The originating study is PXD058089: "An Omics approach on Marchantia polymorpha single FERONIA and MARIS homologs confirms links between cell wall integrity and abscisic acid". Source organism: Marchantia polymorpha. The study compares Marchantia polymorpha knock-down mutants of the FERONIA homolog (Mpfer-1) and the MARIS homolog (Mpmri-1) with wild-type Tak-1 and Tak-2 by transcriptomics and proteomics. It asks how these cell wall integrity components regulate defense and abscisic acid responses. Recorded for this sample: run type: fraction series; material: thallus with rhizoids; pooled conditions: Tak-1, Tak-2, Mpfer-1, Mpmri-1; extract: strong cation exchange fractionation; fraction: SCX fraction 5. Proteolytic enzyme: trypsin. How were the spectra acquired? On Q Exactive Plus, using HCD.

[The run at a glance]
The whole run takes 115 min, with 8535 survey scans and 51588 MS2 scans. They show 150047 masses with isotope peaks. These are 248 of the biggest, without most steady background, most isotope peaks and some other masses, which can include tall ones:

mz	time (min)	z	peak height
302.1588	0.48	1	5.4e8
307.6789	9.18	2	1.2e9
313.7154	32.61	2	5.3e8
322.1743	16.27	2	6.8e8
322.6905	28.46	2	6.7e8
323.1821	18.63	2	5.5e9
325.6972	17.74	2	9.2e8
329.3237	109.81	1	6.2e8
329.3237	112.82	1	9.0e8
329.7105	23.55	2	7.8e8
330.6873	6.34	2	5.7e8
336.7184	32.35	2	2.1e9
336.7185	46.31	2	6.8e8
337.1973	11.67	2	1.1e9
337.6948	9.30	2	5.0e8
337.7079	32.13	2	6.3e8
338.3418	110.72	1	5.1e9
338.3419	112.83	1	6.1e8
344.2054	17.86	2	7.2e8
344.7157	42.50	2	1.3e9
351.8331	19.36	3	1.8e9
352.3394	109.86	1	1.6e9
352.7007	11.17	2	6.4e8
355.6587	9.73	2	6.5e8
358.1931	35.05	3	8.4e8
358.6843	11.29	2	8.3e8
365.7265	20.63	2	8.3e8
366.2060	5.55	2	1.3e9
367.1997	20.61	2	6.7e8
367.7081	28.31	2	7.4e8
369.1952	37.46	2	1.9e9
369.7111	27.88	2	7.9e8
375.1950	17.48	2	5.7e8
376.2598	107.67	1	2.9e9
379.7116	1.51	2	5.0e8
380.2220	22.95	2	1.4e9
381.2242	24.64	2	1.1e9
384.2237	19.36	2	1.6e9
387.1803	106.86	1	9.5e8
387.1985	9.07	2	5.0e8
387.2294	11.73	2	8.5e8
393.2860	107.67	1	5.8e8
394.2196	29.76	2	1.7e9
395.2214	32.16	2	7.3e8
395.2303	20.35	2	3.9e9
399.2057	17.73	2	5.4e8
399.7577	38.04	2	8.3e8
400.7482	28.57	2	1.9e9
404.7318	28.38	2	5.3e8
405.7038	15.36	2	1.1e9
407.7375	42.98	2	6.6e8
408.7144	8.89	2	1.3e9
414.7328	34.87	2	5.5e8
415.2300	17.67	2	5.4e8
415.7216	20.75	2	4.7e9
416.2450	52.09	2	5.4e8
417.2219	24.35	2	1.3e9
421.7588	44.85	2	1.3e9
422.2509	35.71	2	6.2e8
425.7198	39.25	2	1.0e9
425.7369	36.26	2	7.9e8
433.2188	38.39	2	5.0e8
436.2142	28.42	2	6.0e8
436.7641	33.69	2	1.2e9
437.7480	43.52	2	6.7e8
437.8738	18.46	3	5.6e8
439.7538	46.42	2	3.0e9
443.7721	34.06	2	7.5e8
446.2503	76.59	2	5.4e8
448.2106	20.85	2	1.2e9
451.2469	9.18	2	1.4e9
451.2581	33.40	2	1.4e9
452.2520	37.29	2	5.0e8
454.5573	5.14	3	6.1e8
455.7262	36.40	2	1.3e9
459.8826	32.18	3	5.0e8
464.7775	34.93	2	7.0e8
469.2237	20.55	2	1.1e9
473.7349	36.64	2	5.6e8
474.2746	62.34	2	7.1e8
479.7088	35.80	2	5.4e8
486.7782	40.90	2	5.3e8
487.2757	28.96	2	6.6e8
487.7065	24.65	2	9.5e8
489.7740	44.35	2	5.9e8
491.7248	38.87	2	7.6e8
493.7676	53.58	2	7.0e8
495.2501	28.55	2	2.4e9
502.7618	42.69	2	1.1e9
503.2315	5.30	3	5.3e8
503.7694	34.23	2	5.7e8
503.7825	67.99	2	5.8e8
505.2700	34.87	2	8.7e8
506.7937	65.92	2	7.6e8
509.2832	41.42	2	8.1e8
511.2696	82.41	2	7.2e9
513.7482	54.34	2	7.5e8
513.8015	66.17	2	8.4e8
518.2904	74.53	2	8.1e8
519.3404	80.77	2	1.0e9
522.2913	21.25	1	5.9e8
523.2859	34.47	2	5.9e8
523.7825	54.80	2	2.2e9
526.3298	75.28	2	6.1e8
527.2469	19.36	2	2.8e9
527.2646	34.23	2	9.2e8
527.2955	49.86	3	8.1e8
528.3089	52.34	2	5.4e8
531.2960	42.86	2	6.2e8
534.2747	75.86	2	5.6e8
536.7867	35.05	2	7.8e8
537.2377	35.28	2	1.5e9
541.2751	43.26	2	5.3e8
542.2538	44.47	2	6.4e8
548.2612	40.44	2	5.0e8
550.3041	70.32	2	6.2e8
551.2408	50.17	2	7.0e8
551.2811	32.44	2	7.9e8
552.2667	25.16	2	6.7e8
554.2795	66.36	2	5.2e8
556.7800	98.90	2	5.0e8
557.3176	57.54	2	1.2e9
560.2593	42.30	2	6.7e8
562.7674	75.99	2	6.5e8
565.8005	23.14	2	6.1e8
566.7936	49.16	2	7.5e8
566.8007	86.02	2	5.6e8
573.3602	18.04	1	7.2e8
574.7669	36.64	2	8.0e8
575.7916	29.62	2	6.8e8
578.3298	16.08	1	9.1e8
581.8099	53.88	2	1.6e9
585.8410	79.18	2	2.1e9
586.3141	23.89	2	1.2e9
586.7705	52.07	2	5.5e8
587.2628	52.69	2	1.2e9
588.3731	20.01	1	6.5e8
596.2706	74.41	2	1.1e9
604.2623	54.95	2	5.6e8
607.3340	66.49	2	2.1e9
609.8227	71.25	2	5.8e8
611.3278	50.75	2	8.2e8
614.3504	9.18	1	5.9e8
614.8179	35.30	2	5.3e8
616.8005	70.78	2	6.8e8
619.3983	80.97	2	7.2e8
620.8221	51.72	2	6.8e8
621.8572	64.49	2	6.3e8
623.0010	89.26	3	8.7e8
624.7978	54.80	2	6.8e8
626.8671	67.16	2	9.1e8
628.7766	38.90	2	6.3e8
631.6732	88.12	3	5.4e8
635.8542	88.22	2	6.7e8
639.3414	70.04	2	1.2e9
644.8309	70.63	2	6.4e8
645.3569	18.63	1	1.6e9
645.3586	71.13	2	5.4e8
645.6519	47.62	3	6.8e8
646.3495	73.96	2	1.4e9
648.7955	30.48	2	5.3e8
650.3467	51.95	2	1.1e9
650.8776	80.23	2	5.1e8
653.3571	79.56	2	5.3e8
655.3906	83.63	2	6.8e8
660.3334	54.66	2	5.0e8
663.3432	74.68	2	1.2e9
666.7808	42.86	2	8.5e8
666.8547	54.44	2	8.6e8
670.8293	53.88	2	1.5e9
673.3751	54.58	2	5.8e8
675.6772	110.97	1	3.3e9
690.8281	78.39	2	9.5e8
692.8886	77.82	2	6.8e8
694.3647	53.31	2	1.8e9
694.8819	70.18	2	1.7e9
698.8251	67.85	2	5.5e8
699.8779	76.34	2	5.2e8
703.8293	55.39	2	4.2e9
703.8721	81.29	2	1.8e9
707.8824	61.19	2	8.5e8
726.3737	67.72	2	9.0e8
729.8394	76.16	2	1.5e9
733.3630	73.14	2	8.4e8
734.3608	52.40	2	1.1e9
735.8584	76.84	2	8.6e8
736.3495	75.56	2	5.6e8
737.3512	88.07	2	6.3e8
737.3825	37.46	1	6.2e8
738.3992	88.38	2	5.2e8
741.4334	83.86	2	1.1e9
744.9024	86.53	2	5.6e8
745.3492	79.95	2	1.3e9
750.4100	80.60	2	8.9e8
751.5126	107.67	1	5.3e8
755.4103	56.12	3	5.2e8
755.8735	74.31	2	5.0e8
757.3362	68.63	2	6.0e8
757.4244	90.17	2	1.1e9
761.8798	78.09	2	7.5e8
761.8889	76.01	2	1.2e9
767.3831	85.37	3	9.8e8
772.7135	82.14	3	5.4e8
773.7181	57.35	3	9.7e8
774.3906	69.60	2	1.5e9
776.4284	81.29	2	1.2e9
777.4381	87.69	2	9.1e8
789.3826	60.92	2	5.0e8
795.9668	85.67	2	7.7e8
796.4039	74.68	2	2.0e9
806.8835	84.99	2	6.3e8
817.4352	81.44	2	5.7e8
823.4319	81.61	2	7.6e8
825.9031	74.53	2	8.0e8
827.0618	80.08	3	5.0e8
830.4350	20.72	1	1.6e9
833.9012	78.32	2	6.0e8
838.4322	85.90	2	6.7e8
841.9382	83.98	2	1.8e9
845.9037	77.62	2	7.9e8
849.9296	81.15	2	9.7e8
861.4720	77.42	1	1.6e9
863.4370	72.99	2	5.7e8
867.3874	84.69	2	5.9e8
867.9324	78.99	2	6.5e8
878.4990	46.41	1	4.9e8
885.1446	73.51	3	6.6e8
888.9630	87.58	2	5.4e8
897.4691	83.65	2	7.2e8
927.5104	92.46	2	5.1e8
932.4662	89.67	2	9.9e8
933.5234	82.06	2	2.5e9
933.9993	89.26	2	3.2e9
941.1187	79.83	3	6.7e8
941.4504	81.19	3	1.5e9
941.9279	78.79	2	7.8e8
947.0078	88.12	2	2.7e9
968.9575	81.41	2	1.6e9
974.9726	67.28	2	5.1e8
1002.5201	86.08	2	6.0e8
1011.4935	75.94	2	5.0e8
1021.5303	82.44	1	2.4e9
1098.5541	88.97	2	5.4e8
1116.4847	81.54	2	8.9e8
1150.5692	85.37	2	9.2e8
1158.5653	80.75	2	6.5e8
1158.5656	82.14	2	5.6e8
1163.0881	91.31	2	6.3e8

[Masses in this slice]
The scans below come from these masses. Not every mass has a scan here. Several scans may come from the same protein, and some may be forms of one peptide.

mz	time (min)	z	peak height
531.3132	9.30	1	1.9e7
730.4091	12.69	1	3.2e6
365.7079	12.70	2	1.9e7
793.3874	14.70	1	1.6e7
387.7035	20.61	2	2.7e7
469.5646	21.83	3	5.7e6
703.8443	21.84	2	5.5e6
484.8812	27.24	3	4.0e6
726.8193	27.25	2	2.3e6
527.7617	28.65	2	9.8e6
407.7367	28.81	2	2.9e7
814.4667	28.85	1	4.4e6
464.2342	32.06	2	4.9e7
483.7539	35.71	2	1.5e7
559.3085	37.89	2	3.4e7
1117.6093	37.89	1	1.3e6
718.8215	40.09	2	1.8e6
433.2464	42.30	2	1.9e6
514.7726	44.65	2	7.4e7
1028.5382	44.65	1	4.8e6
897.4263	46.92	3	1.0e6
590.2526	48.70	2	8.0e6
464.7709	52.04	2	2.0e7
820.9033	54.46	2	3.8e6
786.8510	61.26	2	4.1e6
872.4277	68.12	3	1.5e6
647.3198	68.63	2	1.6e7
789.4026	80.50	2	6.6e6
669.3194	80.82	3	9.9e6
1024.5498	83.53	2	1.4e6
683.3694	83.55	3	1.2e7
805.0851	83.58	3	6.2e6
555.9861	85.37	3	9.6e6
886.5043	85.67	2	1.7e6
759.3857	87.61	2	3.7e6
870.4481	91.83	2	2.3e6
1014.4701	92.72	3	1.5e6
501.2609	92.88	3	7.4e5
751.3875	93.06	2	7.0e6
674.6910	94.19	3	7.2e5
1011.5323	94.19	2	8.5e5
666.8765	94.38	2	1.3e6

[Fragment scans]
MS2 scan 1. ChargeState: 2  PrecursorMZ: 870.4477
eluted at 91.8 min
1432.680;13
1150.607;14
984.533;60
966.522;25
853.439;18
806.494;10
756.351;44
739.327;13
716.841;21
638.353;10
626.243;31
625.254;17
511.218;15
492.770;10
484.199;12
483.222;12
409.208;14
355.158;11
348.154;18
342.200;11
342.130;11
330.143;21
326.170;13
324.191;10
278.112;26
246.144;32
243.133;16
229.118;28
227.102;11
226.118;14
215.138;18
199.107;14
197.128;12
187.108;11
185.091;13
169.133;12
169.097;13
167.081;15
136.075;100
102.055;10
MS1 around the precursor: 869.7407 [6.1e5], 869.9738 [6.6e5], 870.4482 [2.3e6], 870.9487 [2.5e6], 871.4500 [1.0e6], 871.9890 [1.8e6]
Candidates:
* TPTVGSLSQLPSYYNL - 0.90
Fragment assignments:
- imm Y, 136.075
- b10, 984.533
- y6, 756.351
- y2, 246.144
- y2-17, 229.118
- int(YN), 278.112
- b10-18, 966.522
- int(PSY-18), 330.143
- b9-18, 853.439
- int(PSY), 348.154
- int(PS-18), 167.081
- int(PSYY), 511.218
- y3, 409.208
- b12-18, 1150.607
- b2, 199.107
- y6-17, 739.327
- int(PS), 185.091
- b7-18, 638.353

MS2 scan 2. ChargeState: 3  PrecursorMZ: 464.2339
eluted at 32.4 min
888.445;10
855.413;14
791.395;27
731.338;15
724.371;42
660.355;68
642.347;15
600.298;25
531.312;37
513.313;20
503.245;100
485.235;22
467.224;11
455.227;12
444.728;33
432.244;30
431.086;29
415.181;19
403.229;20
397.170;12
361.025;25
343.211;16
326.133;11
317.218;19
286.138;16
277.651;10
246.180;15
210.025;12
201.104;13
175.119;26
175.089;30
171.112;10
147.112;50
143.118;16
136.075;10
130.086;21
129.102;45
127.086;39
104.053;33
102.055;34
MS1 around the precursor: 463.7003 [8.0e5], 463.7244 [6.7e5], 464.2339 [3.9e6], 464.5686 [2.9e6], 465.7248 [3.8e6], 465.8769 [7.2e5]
Candidates:
* KASSEPMEVDAVK - 0.99
Fragment assignments:
- b5, 503.245
- y6, 660.355
- y1, 147.112
- y1-18, 129.102
- y5, 531.312
- imm E, 102.055
- imm M, 104.053
- y8^2, 444.728
- y4, 432.244
- y7, 791.395
- b6, 600.298
- b5-18, 485.235
- y1-17, 130.086
- int(EVDA), 415.181
- y3, 317.218
- int(AV-28), 143.118
- int(VDA), 286.138
- b7, 731.338
- y6-18, 642.347
- y2, 246.180
- y8, 888.445
- int(AV), 171.112

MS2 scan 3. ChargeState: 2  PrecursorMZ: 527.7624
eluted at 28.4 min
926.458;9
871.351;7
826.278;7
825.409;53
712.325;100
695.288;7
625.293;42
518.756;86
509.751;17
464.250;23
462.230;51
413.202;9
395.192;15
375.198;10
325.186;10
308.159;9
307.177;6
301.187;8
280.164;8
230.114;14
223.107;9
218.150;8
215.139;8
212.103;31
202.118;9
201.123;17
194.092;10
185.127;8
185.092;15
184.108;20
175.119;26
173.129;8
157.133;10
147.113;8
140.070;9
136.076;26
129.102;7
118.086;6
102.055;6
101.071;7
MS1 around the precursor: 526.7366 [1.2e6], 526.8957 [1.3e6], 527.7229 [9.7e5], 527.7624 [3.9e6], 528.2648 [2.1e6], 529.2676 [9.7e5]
Candidates:
* QTISYSAER - 0.99
Fragment assignments:
- y6, 712.325
- precursor-18^2, 518.756
- y7, 825.409
- y4, 462.230
- y5, 625.293
- b2-18, 212.103
- y1, 175.119
- imm Y, 136.076
- int(IS), 201.123
- b2, 230.114
- b3-18, 325.186
- y3, 375.198
- y8, 926.458
- y4-17^2, 223.107
- a2, 202.118
- int(TI), 215.139
- int(IS-28), 173.129
- a1, 101.071
- imm E, 102.055

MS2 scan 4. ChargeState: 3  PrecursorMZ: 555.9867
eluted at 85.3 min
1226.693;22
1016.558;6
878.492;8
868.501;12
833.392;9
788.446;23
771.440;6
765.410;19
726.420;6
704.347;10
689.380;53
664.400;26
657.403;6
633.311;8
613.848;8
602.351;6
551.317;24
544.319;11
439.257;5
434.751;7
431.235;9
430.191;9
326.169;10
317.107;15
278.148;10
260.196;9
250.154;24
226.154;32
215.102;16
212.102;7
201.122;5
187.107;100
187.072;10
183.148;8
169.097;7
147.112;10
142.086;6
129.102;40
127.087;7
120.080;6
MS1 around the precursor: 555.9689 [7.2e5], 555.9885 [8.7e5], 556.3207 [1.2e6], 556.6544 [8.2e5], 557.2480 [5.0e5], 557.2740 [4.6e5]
Candidates:
* DVPKPLDIVSNDIIK - 0.99
Fragment assignments:
- a2, 187.107
- y6, 689.380
- y1-18, 129.102
- int(PK), 226.154
- int(PKPLDI), 664.400
- int(PKPLD), 551.317
- y7, 788.446
- y11, 1226.693
- b7, 765.410
- b2, 215.102
- int(SND), 317.107
- int(PLD), 326.169
- y1, 147.112
- b8-17^2, 431.235
- y2, 260.196
- int(SNDI), 430.191
- b8, 878.492
- y11^2, 613.848
- y9, 1016.558
- y5, 602.351
- y13^2, 726.420
- int(PLDI), 439.257

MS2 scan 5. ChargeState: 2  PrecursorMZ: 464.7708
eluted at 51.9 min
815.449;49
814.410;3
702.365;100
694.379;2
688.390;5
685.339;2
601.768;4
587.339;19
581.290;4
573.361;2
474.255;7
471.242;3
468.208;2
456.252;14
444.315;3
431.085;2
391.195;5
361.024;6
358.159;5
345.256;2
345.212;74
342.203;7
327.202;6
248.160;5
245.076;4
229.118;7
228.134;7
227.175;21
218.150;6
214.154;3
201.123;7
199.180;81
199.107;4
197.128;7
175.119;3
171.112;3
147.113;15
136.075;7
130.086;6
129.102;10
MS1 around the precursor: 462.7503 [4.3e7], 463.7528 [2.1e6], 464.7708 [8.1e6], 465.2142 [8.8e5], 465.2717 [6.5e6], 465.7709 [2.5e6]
Candidates:
* ILDIEPTK - 0.99
Fragment assignments:
- y6, 702.365
- a2, 199.180
- y3, 345.212
- y7, 815.449
- b2, 227.175
- y5, 587.339
- y1, 147.113
- y1-18, 129.102
- y4-17^2, 229.118
- y4, 474.255
- b3, 342.203
- y1-17, 130.086
- y3-18, 327.202
- int(DIE), 358.159
- y2, 248.160
- int(PT), 199.107
- int(LDIE), 471.242
- int(PT-28), 171.112
- y6-17, 685.339

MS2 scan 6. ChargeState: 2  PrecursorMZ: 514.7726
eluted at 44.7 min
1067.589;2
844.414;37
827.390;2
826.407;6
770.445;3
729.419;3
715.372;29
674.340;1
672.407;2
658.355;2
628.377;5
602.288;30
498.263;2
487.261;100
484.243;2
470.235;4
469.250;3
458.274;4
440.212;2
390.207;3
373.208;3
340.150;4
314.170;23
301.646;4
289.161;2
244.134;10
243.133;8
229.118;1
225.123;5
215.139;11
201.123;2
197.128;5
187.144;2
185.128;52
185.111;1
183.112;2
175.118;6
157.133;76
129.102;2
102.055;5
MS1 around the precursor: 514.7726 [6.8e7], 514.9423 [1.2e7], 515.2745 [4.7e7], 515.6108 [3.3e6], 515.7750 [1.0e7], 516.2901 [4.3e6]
Candidates:
* ALEIDPTNR - 0.99
Fragment assignments:
- y4, 487.261
- a2, 157.133
- b2, 185.128
- y7, 844.414
- y5, 602.288
- y6, 715.372
- b3, 314.170
- int(LE-28), 215.139
- y4^2, 244.134
- int(LE), 243.133
- y7-18, 826.407
- y1, 175.118
- int(LE-18), 225.123
- imm E, 102.055
- y4-17, 470.235
- y5^2, 301.646
- y4-18, 469.250
- y3, 390.207
- y7-17, 827.390
- int(ID-28), 201.123
- y2, 289.161
- int(ID), 229.118

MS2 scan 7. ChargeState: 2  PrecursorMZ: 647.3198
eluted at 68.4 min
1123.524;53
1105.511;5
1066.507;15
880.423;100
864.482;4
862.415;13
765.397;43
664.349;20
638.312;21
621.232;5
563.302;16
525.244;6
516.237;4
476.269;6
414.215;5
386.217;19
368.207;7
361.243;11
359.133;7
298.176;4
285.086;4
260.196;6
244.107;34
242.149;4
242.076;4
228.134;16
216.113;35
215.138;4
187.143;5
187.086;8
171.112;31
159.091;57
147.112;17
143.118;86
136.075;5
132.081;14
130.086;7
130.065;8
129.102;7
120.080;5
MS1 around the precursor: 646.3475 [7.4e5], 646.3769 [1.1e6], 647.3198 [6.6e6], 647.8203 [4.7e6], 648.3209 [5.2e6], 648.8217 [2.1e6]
Candidates:
* GLGWDTTSDTLK - 0.99
Fragment assignments:
- y8, 880.423
- a2, 143.118
- imm W, 159.091
- y10, 1123.524
- y7, 765.397
- int(GW-28), 216.113
- int(GW), 244.107
- b2, 171.112
- precursor-18^2, 638.312
- y6, 664.349
- a4, 386.217
- y1, 147.112
- b3, 228.134
- y5, 563.302
- y9, 1066.507
- y8-18, 862.415
- y3, 361.243
- y1-17, 130.086
- y1-18, 129.102
- int(GWD), 359.133
- y9-17^2, 525.244
- y2, 260.196
- y4, 476.269
- b4, 414.215
- int(TL-28), 187.143
- y10-18, 1105.511
- int(TL), 215.138

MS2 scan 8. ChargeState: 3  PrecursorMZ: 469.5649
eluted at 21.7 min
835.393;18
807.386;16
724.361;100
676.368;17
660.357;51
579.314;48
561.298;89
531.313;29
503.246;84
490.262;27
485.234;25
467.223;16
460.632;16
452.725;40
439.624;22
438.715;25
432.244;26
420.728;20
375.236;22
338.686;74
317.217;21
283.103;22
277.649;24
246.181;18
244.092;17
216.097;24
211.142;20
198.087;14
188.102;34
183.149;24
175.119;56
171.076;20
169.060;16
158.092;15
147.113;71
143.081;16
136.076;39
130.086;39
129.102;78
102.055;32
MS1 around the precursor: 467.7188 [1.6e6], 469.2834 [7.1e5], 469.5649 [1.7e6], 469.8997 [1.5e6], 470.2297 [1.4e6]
Compared with scan 2, the neutral mass is about 15.99 Da heavier. The peaks in common include scan 2's b5, y1, y2, y3, y4, y5 and y6. Shifted by that mass, divided by the ion's charge: that scan's y7 to 807.386, y8^2 to 452.725.
Candidates:
* KASSEPM[+15.9949]EVDAVK - 0.99
Fragment assignments:
- b5, 503.246
- y1-18, 129.102
- y1, 147.113
- y6, 660.357
- y8^2, 452.725
- y1-17, 130.086
- imm E, 102.055
- y5, 531.313
- y4, 432.244
- b5-18, 485.234
- y3, 317.217
- y8-64^2, 420.728
- y2, 246.181
- y7, 807.386
Apparently also in the isolation window: NTYADTVR, 2+, precursor 470.23. Ions: y1 175.119, b2 216.097, y3 375.236, y4 490.262, y5 561.298, y6 724.361

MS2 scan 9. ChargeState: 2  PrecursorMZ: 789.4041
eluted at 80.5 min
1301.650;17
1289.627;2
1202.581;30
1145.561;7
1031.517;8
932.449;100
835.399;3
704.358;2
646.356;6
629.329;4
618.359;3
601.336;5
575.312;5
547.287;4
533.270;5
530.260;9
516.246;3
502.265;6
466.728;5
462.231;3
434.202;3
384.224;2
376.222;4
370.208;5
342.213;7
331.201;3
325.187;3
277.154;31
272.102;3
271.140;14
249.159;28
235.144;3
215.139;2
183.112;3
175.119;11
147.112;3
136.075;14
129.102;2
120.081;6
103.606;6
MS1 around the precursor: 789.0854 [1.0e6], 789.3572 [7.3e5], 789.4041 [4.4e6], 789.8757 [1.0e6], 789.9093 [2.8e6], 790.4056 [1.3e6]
Candidates:
* IYVGNVPMELTADR - 0.99
Fragment assignments:
- y8, 932.449
- b2, 277.154
- y11, 1202.581
- a2, 249.159
- y12, 1301.650
- imm Y, 136.075
- int(VGN), 271.140
- y1, 175.119
- b5-17, 530.260
- y9, 1031.517
- y10, 1145.561
- b6, 646.356
- int(VGNV), 370.208
- y8^2, 466.728
- y5, 575.312
- b3, 376.222
- b5, 547.287
- b6-17, 629.329
- int(YVGN), 434.202
- y4, 462.231
- y7, 835.399
- a6, 618.359
- int(LT), 215.139
- y6, 704.358

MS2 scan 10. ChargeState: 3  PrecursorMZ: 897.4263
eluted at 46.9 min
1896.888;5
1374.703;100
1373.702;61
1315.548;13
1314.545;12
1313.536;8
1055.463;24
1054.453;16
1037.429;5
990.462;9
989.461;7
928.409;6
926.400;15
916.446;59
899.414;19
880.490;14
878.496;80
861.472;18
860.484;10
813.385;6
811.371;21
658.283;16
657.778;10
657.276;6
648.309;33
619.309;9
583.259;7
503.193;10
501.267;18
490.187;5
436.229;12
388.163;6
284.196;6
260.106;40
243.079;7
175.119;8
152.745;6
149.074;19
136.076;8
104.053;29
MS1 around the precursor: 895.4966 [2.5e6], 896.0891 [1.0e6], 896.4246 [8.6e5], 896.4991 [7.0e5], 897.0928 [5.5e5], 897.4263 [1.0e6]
Candidates: unidentified

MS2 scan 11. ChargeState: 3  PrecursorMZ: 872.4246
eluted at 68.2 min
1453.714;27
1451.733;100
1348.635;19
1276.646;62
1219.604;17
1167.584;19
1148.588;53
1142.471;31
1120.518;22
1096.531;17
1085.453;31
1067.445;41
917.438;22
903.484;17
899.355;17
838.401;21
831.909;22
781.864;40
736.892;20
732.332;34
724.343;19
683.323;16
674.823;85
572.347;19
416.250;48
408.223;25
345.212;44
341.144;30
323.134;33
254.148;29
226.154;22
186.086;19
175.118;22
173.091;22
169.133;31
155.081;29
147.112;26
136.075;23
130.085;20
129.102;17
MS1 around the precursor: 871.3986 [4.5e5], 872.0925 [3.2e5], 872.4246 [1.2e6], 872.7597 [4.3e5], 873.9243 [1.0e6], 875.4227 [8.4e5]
Candidates:
* GAEQHM[+15.9949]ASASVGPVGAGSTSMLGVAPTK isolated at M+1 - 0.85
* something else - 0.15
Fragment assignments:
- y14, 1276.646
- y12, 1148.588
- y4, 416.250
- y3, 345.212
- b11-18, 1067.445
- b12, 1142.471
- b11, 1085.453
- int(VGP), 254.148
- y1, 147.112
- y1-17, 130.085
- y16^2, 736.892
- y6, 572.347
- int(GAG), 186.086
- b9, 899.355
- y9, 903.484
- y1-18, 129.102
- y13, 1219.604

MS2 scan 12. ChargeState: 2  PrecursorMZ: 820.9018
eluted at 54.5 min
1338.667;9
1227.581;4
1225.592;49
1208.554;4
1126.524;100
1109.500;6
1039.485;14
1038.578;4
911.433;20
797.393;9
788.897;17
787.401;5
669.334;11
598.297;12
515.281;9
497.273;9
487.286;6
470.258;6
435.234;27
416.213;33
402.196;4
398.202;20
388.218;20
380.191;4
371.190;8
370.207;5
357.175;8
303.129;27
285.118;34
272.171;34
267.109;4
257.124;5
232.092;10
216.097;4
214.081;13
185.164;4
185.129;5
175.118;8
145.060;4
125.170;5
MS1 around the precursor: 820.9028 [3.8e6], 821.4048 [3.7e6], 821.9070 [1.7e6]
Candidates:
* SGSALVSQNQAYYPR - 0.99
Fragment assignments:
- y9, 1126.524
- y10, 1225.592
- y2, 272.171
- b4-18, 285.118
- b5, 416.213
- y3, 435.234
- b4, 303.129
- b5-18, 398.202
- y7, 911.433
- a5, 388.218
- y8, 1039.485
- b3-18, 214.081
- y4, 598.297
- y5, 669.334
- b3, 232.092
- y11, 1338.667
- y6, 797.393
- b6-18, 497.273
- b6, 515.281
- y1, 175.118
- y9-17, 1109.500
- a6, 487.286
- int(AL), 185.129
- b2, 145.060
- int(SQ), 216.097

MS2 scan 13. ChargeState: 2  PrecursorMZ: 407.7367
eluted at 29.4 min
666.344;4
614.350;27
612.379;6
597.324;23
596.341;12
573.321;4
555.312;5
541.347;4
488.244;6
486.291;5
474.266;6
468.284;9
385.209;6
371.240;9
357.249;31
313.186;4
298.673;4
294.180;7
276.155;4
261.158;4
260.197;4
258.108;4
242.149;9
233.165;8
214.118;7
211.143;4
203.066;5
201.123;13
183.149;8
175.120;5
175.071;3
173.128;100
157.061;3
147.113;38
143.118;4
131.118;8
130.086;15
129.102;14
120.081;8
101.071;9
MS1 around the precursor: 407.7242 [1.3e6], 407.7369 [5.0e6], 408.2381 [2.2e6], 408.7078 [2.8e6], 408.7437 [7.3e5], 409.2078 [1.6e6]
Candidates:
* SLQEPIK - 0.99
Fragment assignments:
- a2, 173.128
- y1, 147.113
- y3, 357.249
- y5, 614.350
- y5-17, 597.324
- y1-17, 130.086
- y1-18, 129.102
- b2, 201.123
- y5-18, 596.341
- imm Q, 101.071
- y4-18, 468.284
- int(LQ), 242.149
- int(PI-28), 183.149
- y4, 486.291
- int(PI), 211.143
- y5-18^2, 298.673
- int(QE), 258.108
- y2, 260.197

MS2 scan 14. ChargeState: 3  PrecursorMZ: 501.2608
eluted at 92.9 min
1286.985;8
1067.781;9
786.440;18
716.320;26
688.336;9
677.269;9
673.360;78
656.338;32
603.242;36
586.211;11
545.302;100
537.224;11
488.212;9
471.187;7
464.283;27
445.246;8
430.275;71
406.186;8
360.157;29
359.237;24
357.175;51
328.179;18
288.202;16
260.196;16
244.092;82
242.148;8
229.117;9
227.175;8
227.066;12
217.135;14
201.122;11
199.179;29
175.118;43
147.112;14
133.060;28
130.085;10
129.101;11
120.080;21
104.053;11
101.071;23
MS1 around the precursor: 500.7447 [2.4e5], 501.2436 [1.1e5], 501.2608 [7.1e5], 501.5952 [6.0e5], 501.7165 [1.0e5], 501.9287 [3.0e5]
Candidates:
* DQLMDILQDAAIR - 0.99
Fragment assignments:
- y5, 545.302
- b2, 244.092
- y6, 673.360
- y4, 430.275
- b3, 357.175
- y1, 175.118
- b5, 603.242
- y6-17, 656.338
- int(LMD), 360.157
- int(IL-28), 199.179
- b6, 716.320
- y3, 359.237
- imm Q, 101.071
- y7, 786.440
- y6-18^2, 328.179
- y2, 288.202
- b2-17, 227.066
- imm M, 104.053
- b5-17, 586.211
- int(DI-28), 201.122
- b4, 488.212
- int(DI), 229.117
- int(IL), 227.175
- int(QL), 242.148
- b4-17, 471.187

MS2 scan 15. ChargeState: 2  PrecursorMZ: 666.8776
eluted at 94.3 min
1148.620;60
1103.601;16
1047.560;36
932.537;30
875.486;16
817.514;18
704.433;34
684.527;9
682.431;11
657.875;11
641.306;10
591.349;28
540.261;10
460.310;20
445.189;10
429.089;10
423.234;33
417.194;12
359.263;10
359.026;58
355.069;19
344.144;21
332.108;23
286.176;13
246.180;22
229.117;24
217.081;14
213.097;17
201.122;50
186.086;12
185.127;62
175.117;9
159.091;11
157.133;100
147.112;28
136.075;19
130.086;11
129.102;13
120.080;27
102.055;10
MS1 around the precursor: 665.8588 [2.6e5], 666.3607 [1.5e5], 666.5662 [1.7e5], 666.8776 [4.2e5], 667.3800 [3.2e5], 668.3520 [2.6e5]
Candidates:
* ALTDDILMTLVK - 0.99
Fragment assignments:
- a2, 157.133
- b2, 185.127
- y10, 1148.620
- int(DI-28), 201.122
- y9, 1047.560
- y6, 704.433
- y8, 932.537
- y1, 147.112
- y5, 591.349
- int(DI), 229.117
- int(TDD), 332.108
- y2, 246.180
- int(DDI), 344.144
- y4, 460.310
- y7, 817.514
- int(TD), 217.081
- y1-18, 129.102
- b3, 286.176
- y1-17, 130.086
- y3, 359.263
- int(LTDD), 445.189

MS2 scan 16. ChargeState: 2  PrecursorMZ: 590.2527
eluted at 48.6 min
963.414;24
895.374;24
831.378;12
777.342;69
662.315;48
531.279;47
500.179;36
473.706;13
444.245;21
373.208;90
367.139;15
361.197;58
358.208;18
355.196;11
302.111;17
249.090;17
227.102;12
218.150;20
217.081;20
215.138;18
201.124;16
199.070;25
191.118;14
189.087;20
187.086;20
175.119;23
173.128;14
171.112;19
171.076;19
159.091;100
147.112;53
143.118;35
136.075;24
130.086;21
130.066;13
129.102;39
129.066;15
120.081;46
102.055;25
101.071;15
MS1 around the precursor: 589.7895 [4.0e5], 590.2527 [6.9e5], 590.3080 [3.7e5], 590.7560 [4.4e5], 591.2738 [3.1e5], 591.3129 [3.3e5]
Candidates:
* ESWDMSAPEK - 0.99
Fragment assignments:
- imm W, 159.091
- y3, 373.208
- y7, 777.342
- y1, 147.112
- y6, 662.315
- y5, 531.279
- y1-18, 129.102
- b4-18, 500.179
- a1, 102.055
- b2-18, 199.070
- y8, 963.414
- y1-17, 130.086
- y4, 444.245
- b2, 217.081
- a2, 189.087
- int(WD), 302.111
- y8-17^2, 473.706
- int(PE), 227.102
- y3-18, 355.196

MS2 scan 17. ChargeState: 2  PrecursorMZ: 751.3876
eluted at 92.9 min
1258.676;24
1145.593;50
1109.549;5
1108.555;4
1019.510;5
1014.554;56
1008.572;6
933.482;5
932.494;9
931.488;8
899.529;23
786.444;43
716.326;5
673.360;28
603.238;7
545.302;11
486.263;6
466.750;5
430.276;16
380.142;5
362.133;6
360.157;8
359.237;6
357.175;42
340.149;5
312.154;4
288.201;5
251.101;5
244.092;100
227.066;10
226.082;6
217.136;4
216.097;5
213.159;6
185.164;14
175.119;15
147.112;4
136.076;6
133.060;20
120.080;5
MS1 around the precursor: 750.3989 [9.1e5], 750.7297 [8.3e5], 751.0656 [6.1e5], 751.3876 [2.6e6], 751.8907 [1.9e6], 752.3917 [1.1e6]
The same neutral mass as scan 14, at another charge and at about the same time. The peaks in common include scan 14's b6, y1, y2, y3, y4, y5, y6 and y7.
Candidates:
* DQLMDILQDAAIR - 0.99
Fragment assignments:
- b2, 244.092
- y9, 1014.554
- y10, 1145.593
- y7, 786.444
- b3, 357.175
- y6, 673.360
- y11, 1258.676
- y8, 899.529
- y4, 430.276
- y1, 175.119
- y5, 545.302
- b2-17, 227.066
- int(LMD), 360.157
- b5, 603.238
- b2-18, 226.082
- y3, 359.237
- y2, 288.201
- b3-17, 340.149
- a2, 216.097
- b6, 716.326

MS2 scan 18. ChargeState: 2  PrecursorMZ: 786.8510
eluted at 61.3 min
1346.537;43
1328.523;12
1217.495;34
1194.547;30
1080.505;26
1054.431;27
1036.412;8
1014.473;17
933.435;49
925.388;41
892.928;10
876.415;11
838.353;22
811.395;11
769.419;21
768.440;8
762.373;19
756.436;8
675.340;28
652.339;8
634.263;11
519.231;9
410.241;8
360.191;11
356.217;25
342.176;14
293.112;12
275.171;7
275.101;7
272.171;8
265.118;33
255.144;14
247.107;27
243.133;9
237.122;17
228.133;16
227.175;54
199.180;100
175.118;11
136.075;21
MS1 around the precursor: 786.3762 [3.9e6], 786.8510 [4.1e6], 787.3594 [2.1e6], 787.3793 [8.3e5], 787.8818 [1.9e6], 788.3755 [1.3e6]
Candidates:
* LIEYESGFDDEQK - 0.90
Fragment assignments:
- a2, 199.180
- b2, 227.175
- y11, 1346.537
- y8, 925.388
- y10, 1217.495
- y9, 1054.431
- b3, 356.217
- y7, 838.353
- imm Y, 136.075
- int(EY), 293.112
- y11-18, 1328.523
- y5, 634.263
- int(IE), 243.133
- y9-18, 1036.412
- y2, 275.171
- int(EY-18), 275.101
Apparently also in the isolation window: YTINFGNSPTTSNR, 2+, precursor 786.38. Ions: y1 175.118, b2 265.118, y6 675.340, y7 762.373, y8 876.415, y9 933.435, y10 1080.505, y11 1194.547

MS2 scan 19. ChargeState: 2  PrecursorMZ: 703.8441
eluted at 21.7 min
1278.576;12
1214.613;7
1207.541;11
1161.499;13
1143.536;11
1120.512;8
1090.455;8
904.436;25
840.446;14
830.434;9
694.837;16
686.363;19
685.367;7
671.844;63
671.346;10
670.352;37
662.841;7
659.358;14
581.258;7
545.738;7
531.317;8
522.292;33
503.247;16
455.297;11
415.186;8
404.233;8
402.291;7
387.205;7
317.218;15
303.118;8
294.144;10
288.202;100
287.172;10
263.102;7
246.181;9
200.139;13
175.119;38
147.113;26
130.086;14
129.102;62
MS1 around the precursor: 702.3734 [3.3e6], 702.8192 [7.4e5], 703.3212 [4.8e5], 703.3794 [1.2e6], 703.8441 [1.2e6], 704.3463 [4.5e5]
The same neutral mass as scan 8, at another charge and at about the same time. Recurring here: that scan's b5, y1, y2, y3 and y5.
Candidates:
* KASSEPM[+15.9949]EVDAVK - 0.99
Fragment assignments:
- precursor-64^2, 671.844
- y1-18, 129.102
- y1, 147.113
- y8, 904.436
- b5, 503.247
- precursor-18^2, 694.837
- y3, 317.218
- y1-17, 130.086
- y8-64, 840.446
- b11, 1161.499
- b2, 200.139
- y12, 1278.576
- y11, 1207.541
- b3, 287.172
- y2, 246.181
- b10, 1090.455
- y5, 531.317
- y10, 1120.512
- b11^2, 581.258
- b10^2, 545.738

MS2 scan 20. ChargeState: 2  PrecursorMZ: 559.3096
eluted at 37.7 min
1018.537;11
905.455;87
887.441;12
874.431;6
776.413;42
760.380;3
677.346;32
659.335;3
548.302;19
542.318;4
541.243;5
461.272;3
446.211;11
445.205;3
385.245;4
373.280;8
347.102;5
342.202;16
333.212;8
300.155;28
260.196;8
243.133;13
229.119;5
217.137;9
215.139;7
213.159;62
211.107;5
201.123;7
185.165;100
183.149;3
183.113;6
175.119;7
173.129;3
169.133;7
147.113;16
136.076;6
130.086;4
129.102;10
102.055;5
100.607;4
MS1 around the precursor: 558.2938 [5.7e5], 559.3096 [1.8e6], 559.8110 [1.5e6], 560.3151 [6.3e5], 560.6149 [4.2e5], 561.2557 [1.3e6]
Candidates:
* VLEVESQSVK - 0.99
Fragment assignments:
- a2, 185.165
- y8, 905.455
- b2, 213.159
- y7, 776.413
- y6, 677.346
- y5, 548.302
- b3, 342.202
- y1, 147.113
- int(LE), 243.133
- y8-18, 887.441
- y9, 1018.537
- y1-18, 129.102
- y3, 333.212
- int(LE-28), 215.139
- int(EV-28), 201.123
- imm E, 102.055
- int(EV-18), 211.107
- int(EV), 229.119
- y1-17, 130.086
- y6-18, 659.335
- y4, 461.272

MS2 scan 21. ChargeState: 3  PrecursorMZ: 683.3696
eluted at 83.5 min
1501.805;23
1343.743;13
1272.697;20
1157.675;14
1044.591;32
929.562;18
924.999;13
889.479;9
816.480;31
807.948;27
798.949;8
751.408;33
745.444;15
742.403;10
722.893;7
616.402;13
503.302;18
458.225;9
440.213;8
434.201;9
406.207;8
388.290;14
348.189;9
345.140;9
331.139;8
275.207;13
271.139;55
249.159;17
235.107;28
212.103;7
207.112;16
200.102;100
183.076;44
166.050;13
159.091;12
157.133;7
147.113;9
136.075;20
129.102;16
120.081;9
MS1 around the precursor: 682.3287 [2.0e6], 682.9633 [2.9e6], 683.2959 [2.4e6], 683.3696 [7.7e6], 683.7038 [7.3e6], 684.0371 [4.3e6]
Candidates:
* AQAYIGTADLDLAELDIKK - 0.99
Fragment assignments:
- b2, 200.102
- b3, 271.139
- b2-17, 183.076
- y14^2, 751.408
- y9, 1044.591
- y7, 816.480
- int(AY), 235.107
- y15^2, 807.948
- y14, 1501.805
- imm Y, 136.075
- y11, 1272.697
- y8, 929.562
- y1-18, 129.102
- int(AY-28), 207.112
- y6, 745.444
- y3, 388.290
- y10, 1157.675
- y2, 275.207
- y17^2, 924.999
- y12, 1343.743
- y5, 616.402
- y14-18^2, 742.403
- b4, 434.201
- y1, 147.113
- y16^2, 889.479
- int(AYI), 348.189
- int(GTAD), 345.140
- a4, 406.207
- y15-18^2, 798.949
- y13^2, 722.893

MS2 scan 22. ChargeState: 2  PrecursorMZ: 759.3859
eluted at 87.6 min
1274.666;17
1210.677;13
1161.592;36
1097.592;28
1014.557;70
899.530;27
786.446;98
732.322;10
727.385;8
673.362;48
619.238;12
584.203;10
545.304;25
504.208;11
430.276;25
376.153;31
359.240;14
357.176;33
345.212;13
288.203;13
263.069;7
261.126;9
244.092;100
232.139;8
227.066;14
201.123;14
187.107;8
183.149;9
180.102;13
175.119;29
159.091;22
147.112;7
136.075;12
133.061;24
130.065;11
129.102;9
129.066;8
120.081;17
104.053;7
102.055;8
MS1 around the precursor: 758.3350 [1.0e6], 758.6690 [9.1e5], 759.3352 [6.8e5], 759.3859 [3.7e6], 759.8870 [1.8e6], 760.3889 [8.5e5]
Compared with scan 17, the neutral mass is about 16.00 Da heavier. The peaks in common include that scan's y2, y3, y4, y5, y6, y7, y8 and y9. Shifted by that mass: scan 17's b5 to 619.238, b6 to 732.322, y10 to 1161.592, y11 to 1274.666.
Candidates:
* DQLM[+15.9949]DILQDAAIR - 0.99
Fragment assignments:
- b2, 244.092
- y7, 786.446
- y9, 1014.557
- y6, 673.362
- y10, 1161.592
- b3, 357.176
- int(LM[+15.9949]D), 376.153
- y1, 175.119
- y10-64, 1097.592
- y8, 899.530
- y5, 545.304
- y4, 430.276
- y11, 1274.666
- b2-17, 227.066
- y3, 359.240
- y11-64, 1210.677
- y2, 288.203
- b5, 619.238
- b4, 504.208
- b6, 732.322
- int(LM[+15.9949]), 261.126
- precursor-64^2, 727.385
- imm M, 104.053
- int(M[+15.9949]D), 263.069

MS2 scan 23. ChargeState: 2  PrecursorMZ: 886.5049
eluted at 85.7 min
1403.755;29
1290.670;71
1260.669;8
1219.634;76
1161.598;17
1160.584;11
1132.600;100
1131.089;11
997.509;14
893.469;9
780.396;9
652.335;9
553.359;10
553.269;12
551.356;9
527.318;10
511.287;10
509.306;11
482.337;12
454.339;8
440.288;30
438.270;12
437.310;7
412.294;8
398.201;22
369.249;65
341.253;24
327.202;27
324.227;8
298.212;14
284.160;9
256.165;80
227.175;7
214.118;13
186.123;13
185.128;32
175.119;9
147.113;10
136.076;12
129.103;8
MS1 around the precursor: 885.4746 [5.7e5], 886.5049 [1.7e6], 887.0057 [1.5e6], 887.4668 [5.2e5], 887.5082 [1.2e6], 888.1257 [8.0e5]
Candidates:
* IAALLASPAALQVTSSMK - 0.99
Fragment assignments:
- y11, 1132.600
- b3, 256.165
- y12, 1219.634
- y13, 1290.670
- b4, 369.249
- b2, 185.128
- y14, 1403.755
- a4, 341.253
- int(ALL), 298.212
- b5, 482.337
- y5, 553.269
- y1, 147.113
- y7, 780.396
- y6, 652.335
- y8, 893.469
- y1-18, 129.103
- a5, 454.339
- int(LL), 227.175

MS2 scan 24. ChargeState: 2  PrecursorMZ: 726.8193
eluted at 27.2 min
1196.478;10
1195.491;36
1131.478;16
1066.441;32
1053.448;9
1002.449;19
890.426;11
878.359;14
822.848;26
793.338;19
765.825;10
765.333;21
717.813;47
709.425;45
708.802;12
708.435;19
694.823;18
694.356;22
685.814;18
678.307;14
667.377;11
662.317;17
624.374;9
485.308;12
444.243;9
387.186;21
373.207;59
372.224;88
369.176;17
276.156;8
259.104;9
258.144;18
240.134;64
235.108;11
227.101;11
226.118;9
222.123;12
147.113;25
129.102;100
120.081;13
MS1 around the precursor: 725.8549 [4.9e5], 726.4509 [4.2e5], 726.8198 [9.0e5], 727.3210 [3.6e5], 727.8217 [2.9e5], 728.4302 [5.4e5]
Against scan 16, this peptide measures about 273.13 Da heavier. Recurring here: scan 16's y1, y3 and y4.
Candidates:
* EKESWDM[+15.9949]SAPEK - 0.99
Fragment assignments:
- y1-18, 129.102
- b2-18, 240.134
- y3, 373.207
- precursor-18^2, 717.813
- y10, 1195.491
- y9, 1066.441
- y1, 147.113
- b3, 387.186
- y7, 793.338
- y9-64, 1002.449
- precursor-64^2, 694.823
- b2, 258.144
- b3-18, 369.176
- y6, 678.307
- y4, 444.243
- y2, 276.156

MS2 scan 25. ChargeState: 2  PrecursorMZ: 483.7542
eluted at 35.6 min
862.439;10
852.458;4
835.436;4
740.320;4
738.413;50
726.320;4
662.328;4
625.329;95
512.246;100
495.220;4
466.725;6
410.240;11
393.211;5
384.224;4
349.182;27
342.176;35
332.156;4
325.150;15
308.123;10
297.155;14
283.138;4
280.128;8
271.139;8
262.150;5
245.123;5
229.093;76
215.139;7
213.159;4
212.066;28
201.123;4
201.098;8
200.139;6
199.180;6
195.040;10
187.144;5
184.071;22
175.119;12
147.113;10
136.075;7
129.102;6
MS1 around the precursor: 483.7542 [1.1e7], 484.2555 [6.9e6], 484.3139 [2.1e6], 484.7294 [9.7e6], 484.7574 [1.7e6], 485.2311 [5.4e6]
Candidates:
* NNLLYSSR - 0.99
Fragment assignments:
- y4, 512.246
- y5, 625.329
- b2, 229.093
- y6, 738.413
- b3, 342.176
- b2-17, 212.066
- y3, 349.182
- b3-17, 325.150
- y1, 175.119
- a2, 201.098
- imm Y, 136.075
- y2, 262.150
- y2-17, 245.123
- y4-17, 495.220
- y3-17, 332.156
- y7, 852.458
- y7-17, 835.436

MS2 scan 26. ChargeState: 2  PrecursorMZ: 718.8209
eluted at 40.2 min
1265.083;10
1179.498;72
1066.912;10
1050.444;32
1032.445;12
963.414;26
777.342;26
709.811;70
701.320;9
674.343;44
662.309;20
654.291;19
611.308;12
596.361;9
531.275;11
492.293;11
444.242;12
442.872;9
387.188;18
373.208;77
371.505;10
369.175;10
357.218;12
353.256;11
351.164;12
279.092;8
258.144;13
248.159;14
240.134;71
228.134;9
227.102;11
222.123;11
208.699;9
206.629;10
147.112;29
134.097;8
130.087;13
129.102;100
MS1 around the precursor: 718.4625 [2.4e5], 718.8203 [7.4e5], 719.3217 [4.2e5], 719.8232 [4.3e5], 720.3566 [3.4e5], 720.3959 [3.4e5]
Relative to scan 24, the neutral mass is about 16.00 Da lighter. The peaks in common include that scan's b2, b3, y1, y3 and y4. Moved by the same mass: scan 24's y6 to 662.309, y7 to 777.342, y9 to 1050.444, y10 to 1179.498.
Candidates:
* EKESWDMSAPEK - 0.99
Fragment assignments:
- y1-18, 129.102
- y3, 373.208
- y10, 1179.498
- b2-18, 240.134
- precursor-18^2, 709.811
- y9, 1050.444
- y1, 147.112
- y8, 963.414
- y7, 777.342
- y6, 662.309
- y11^2, 654.291
- b3, 387.188
- b2, 258.144
- y1-17, 130.087
- y4, 444.242
- y9-18, 1032.445
- y5, 531.275
- int(PE), 227.102
- b3-18, 369.175

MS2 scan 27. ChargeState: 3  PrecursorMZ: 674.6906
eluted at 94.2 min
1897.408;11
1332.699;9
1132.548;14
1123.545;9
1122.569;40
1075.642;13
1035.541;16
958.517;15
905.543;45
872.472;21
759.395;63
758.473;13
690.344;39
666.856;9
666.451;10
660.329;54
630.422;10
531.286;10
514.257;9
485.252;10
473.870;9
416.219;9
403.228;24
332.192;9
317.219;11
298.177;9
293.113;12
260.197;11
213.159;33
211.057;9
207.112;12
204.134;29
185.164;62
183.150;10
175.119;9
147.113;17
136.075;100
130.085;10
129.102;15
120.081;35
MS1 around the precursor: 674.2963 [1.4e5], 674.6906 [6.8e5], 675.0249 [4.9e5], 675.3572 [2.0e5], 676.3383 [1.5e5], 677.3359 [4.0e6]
Candidates:
* LVYEANPLSYLVEQAQGK - 0.99
Fragment assignments:
- imm Y, 136.075
- y7, 759.395
- a2, 185.164
- y6, 660.329
- y10, 1122.569
- b6, 690.344
- b2, 213.159
- y2, 204.134
- y4, 403.228
- y8, 872.472
- y1, 147.113
- y9, 1035.541
- y1-18, 129.102
- b10-18, 1132.548
- int(YE), 293.113
- y5, 531.286
- y1-17, 130.085
- y5-17, 514.257
- y12^2, 666.856
- y12, 1332.699
- int(PLS), 298.177
- y3, 332.192

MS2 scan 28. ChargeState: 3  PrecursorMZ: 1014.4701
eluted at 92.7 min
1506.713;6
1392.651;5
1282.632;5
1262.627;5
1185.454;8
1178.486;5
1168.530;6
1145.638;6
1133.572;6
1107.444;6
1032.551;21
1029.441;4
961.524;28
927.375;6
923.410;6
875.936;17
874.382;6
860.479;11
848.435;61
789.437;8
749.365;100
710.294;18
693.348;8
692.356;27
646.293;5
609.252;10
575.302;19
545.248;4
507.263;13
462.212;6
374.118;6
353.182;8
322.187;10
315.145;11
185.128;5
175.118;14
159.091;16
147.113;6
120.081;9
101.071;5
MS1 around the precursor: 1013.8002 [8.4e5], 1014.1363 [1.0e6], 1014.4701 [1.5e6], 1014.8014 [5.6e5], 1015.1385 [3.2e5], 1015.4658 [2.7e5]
Candidates:
* GAWFM[+15.9949]TPDGQADLDDEELAIVGGQGQFR isolated at M+2 - 0.99
Fragment assignments:
- y7, 749.365
- y8, 848.435
- y9, 961.524
- y10, 1032.551
- b6, 710.294
- imm W, 159.091
- y1, 175.118
- y4, 507.263
- b3, 315.145
- b5, 609.252
- y2, 322.187
- imm F, 120.081
- b4, 462.212
- y11, 1145.638
- int(DEE), 374.118
- b10, 1107.444
- b11, 1178.486
- b6-64, 646.293
- a2, 101.071
- int(LA), 185.128
- b5-64, 545.248

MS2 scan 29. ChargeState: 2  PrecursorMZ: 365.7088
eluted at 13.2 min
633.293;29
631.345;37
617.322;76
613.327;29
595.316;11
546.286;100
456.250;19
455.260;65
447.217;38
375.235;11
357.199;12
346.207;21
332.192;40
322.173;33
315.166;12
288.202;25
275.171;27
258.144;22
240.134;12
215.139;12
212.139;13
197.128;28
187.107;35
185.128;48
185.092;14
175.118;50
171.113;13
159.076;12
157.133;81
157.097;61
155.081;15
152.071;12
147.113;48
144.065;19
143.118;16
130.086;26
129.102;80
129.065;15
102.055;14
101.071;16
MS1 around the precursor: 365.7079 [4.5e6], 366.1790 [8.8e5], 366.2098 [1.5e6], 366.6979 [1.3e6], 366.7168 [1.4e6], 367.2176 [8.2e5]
Candidates:
* LAVDGQK - 0.99
Fragment assignments:
- y5, 546.286
- a2, 157.133
- y1-18, 129.102
- y6, 617.322
- y1, 147.113
- b2, 185.128
- y3, 332.192
- y4, 447.217
- y2, 275.171
- y1-17, 130.086
- y2-17, 258.144
- imm Q, 101.071
- int(AV-28), 143.118
- int(AV), 171.113
- y3-17, 315.166

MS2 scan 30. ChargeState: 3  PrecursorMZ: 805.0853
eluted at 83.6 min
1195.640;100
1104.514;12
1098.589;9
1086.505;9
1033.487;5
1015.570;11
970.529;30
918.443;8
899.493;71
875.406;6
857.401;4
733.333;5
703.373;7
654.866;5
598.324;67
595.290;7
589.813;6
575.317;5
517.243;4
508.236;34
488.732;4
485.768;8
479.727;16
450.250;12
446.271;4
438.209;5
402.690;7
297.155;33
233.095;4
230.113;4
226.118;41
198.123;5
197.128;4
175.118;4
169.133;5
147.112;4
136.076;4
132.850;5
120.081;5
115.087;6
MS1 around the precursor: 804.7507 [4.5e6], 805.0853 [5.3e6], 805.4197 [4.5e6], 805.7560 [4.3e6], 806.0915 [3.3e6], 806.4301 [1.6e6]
Candidates:
* MTVC[+57.0215]QLAATGALPQAPVQEVATR isolated at M+1 - 0.99
Fragment assignments:
- y11, 1195.640
- y8, 899.493
- y11^2, 598.324
- int(PQ), 226.118
- int(PQA), 297.155
- y9, 970.529
- y8^2, 450.250
- b11, 1104.514
- b11-18, 1086.505
- y10, 1098.589
- y9^2, 485.768
- y6, 703.373
- y11-17^2, 589.813
- b8, 875.406
- int(PQ-28), 198.123
- b6, 733.333
- b10, 1033.487
- int(PV-28), 169.133
- y5, 575.317
- y12^2, 654.866
- y1, 175.118
- int(ATG), 230.113
- y4, 446.271
- int(PV), 197.128
- b8-18, 857.401
- b2, 233.095

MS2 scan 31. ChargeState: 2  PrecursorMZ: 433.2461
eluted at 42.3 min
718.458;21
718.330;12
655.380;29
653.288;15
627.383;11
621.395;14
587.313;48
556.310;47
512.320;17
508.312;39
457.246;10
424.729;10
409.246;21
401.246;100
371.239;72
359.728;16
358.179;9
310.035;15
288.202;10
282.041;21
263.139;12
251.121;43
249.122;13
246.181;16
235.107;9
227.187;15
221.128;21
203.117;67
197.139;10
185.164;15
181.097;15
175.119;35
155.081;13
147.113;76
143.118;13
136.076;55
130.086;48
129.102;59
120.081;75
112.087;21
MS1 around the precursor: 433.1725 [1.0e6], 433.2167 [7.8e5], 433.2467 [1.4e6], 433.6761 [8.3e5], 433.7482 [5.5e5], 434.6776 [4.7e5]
Candidates:
* M[+15.9949]PLVYVK - 0.99
Fragment assignments:
- precursor-64^2, 401.246
- y1, 147.113
- y1-18, 129.102
- imm Y, 136.076
- y1-17, 130.086
- b5-64, 556.310
- y4, 508.312
- b6-64, 655.380
- y3, 409.246
- y6^2, 359.728
- y2, 246.181
- b2-64, 181.097
- y5, 621.395
- precursor-17^2, 424.729
- b4, 457.246
- b3, 358.179

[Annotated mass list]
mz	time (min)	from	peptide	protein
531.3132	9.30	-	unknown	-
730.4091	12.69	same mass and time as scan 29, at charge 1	LAVDGQK	RRM domain-containing protein (A0A176VI22)
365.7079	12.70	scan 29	LAVDGQK	RRM domain-containing protein (A0A176VI22)
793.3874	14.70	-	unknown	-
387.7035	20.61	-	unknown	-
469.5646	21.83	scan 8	KASSEPM[+15.9949]EVDAVK	peptidylprolyl isomerase (A0A176W7I9)
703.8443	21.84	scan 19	KASSEPM[+15.9949]EVDAVK	peptidylprolyl isomerase (A0A176W7I9)
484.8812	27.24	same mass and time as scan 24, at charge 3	EKESWDM[+15.9949]SAPEK	peptidylprolyl isomerase (A0A176W7I9)
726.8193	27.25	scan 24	EKESWDM[+15.9949]SAPEK	peptidylprolyl isomerase (A0A176W7I9)
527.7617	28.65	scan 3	QTISYSAER	non-specific serine/threonine protein kinase (A0AAF6BW00)
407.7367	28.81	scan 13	SLQEPIK	RRM domain-containing protein (A0A176VI22)
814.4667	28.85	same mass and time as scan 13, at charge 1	SLQEPIK	RRM domain-containing protein (A0A176VI22)
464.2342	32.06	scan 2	KASSEPMEVDAVK	peptidylprolyl isomerase (A0A176W7I9)
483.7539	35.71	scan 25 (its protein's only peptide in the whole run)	NNLLYSSR	Dirigent protein (A0A176VNV7) (rests on one peptide)
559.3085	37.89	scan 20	VLEVESQSVK	peptidylprolyl isomerase (A0A176W7I9)
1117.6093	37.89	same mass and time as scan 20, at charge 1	VLEVESQSVK	peptidylprolyl isomerase (A0A176W7I9)
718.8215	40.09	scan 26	EKESWDMSAPEK	peptidylprolyl isomerase (A0A176W7I9)
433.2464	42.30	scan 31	M[+15.9949]PLVYVK	non-specific serine/threonine protein kinase (A0AAF6BW00)
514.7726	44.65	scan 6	ALEIDPTNR	peptidylprolyl isomerase (A0A176W7I9)
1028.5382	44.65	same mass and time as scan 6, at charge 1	ALEIDPTNR	peptidylprolyl isomerase (A0A176W7I9)
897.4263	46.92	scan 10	unknown	-
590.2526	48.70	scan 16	ESWDMSAPEK	peptidylprolyl isomerase (A0A176W7I9)
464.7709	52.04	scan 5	ILDIEPTK	fructose-bisphosphatase (A0A176W1H0)
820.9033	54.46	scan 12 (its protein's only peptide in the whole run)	SGSALVSQNQAYYPR	UBA domain-containing protein (A0A176WDX5) (rests on one peptide)
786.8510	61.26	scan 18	LIEYESGFDDEQK	peptidylprolyl isomerase (A0A176W7I9)
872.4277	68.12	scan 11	GAEQHM[+15.9949]ASASVGPVGAGSTSMLGVAPTK isolated at M+1	non-specific serine/threonine protein kinase (A0AAF6BW00)
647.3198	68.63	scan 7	GLGWDTTSDTLK	RRM domain-containing protein (A0A176VI22)
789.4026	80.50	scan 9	IYVGNVPMELTADR	RRM domain-containing protein (A0A176VI22)
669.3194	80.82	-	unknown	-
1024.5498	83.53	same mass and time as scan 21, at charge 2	AQAYIGTADLDLAELDIKK	peptidylprolyl isomerase (A0A176W7I9)
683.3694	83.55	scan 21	AQAYIGTADLDLAELDIKK	peptidylprolyl isomerase (A0A176W7I9)
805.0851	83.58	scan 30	MTVC[+57.0215]QLAATGALPQAPVQEVATR isolated at M+1	RRM domain-containing protein (A0A176VI22)
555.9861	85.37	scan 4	DVPKPLDIVSNDIIK	fructose-bisphosphatase (A0A176W1H0)
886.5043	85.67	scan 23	IAALLASPAALQVTSSMK	fructose-bisphosphatase (A0A176W1H0)
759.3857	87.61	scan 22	DQLM[+15.9949]DILQDAAIR	RRM domain-containing protein (A0A176VI22)
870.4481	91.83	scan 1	TPTVGSLSQLPSYYNL	RRM domain-containing protein (A0A176VI22)
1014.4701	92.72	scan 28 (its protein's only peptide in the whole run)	GAWFM[+15.9949]TPDGQADLDDEELAIVGGQGQFR isolated at M+2	Dirigent protein (A0A176VNV7) (rests on one peptide)
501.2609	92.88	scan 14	DQLMDILQDAAIR	RRM domain-containing protein (A0A176VI22)
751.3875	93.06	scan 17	DQLMDILQDAAIR	RRM domain-containing protein (A0A176VI22)
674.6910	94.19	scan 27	LVYEANPLSYLVEQAQGK	fructose-bisphosphatase (A0A176W1H0)
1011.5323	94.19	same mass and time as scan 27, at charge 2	LVYEANPLSYLVEQAQGK	fructose-bisphosphatase (A0A176W1H0)
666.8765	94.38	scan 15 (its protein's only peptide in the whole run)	ALTDDILMTLVK	F-box domain-containing protein (A0A176VKG2) (rests on one peptide)

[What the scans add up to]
- Scans 1, 7, 9, 13, 14, 17, 22, 29 and 30: 7 peptides of RRM domain-containing protein (AXG93_17s1010, A0A176VI22). These scans cover residues 173-185, 210-221, 273-295, 297-310, 352-358, 369-375 and 605-620 of its 620 residues.
- Scans 2, 6, 8, 16, 18, 19, 20, 21, 24 and 26: 7 peptides of peptidylprolyl isomerase (AXG93_2490s1560, A0A176W7I9). These scans cover residues 391-402, 435-447, 481-490, 496-523 and 563-575 of its 579 residues.
- Scans 3, 11 and 31: 3 peptides of non-specific serine/threonine protein kinase (Mp_7g04170, A0AAF6BW00). These scans cover residues 51-78, 138-146 and 238-244 of its 478 residues.
- Scans 4, 5, 23 and 27: 4 peptides of fructose-bisphosphatase (AXG93_3882s1000, A0A176W1H0). These scans cover residues 108-125, 136-150, 343-360 and 368-375 of its 409 residues.
- Scans 25 and 28: 2 peptides of Dirigent protein (AXG93_777s1060, A0A176VNV7). These scans cover residues 120-127 and 173-200 of its 268 residues.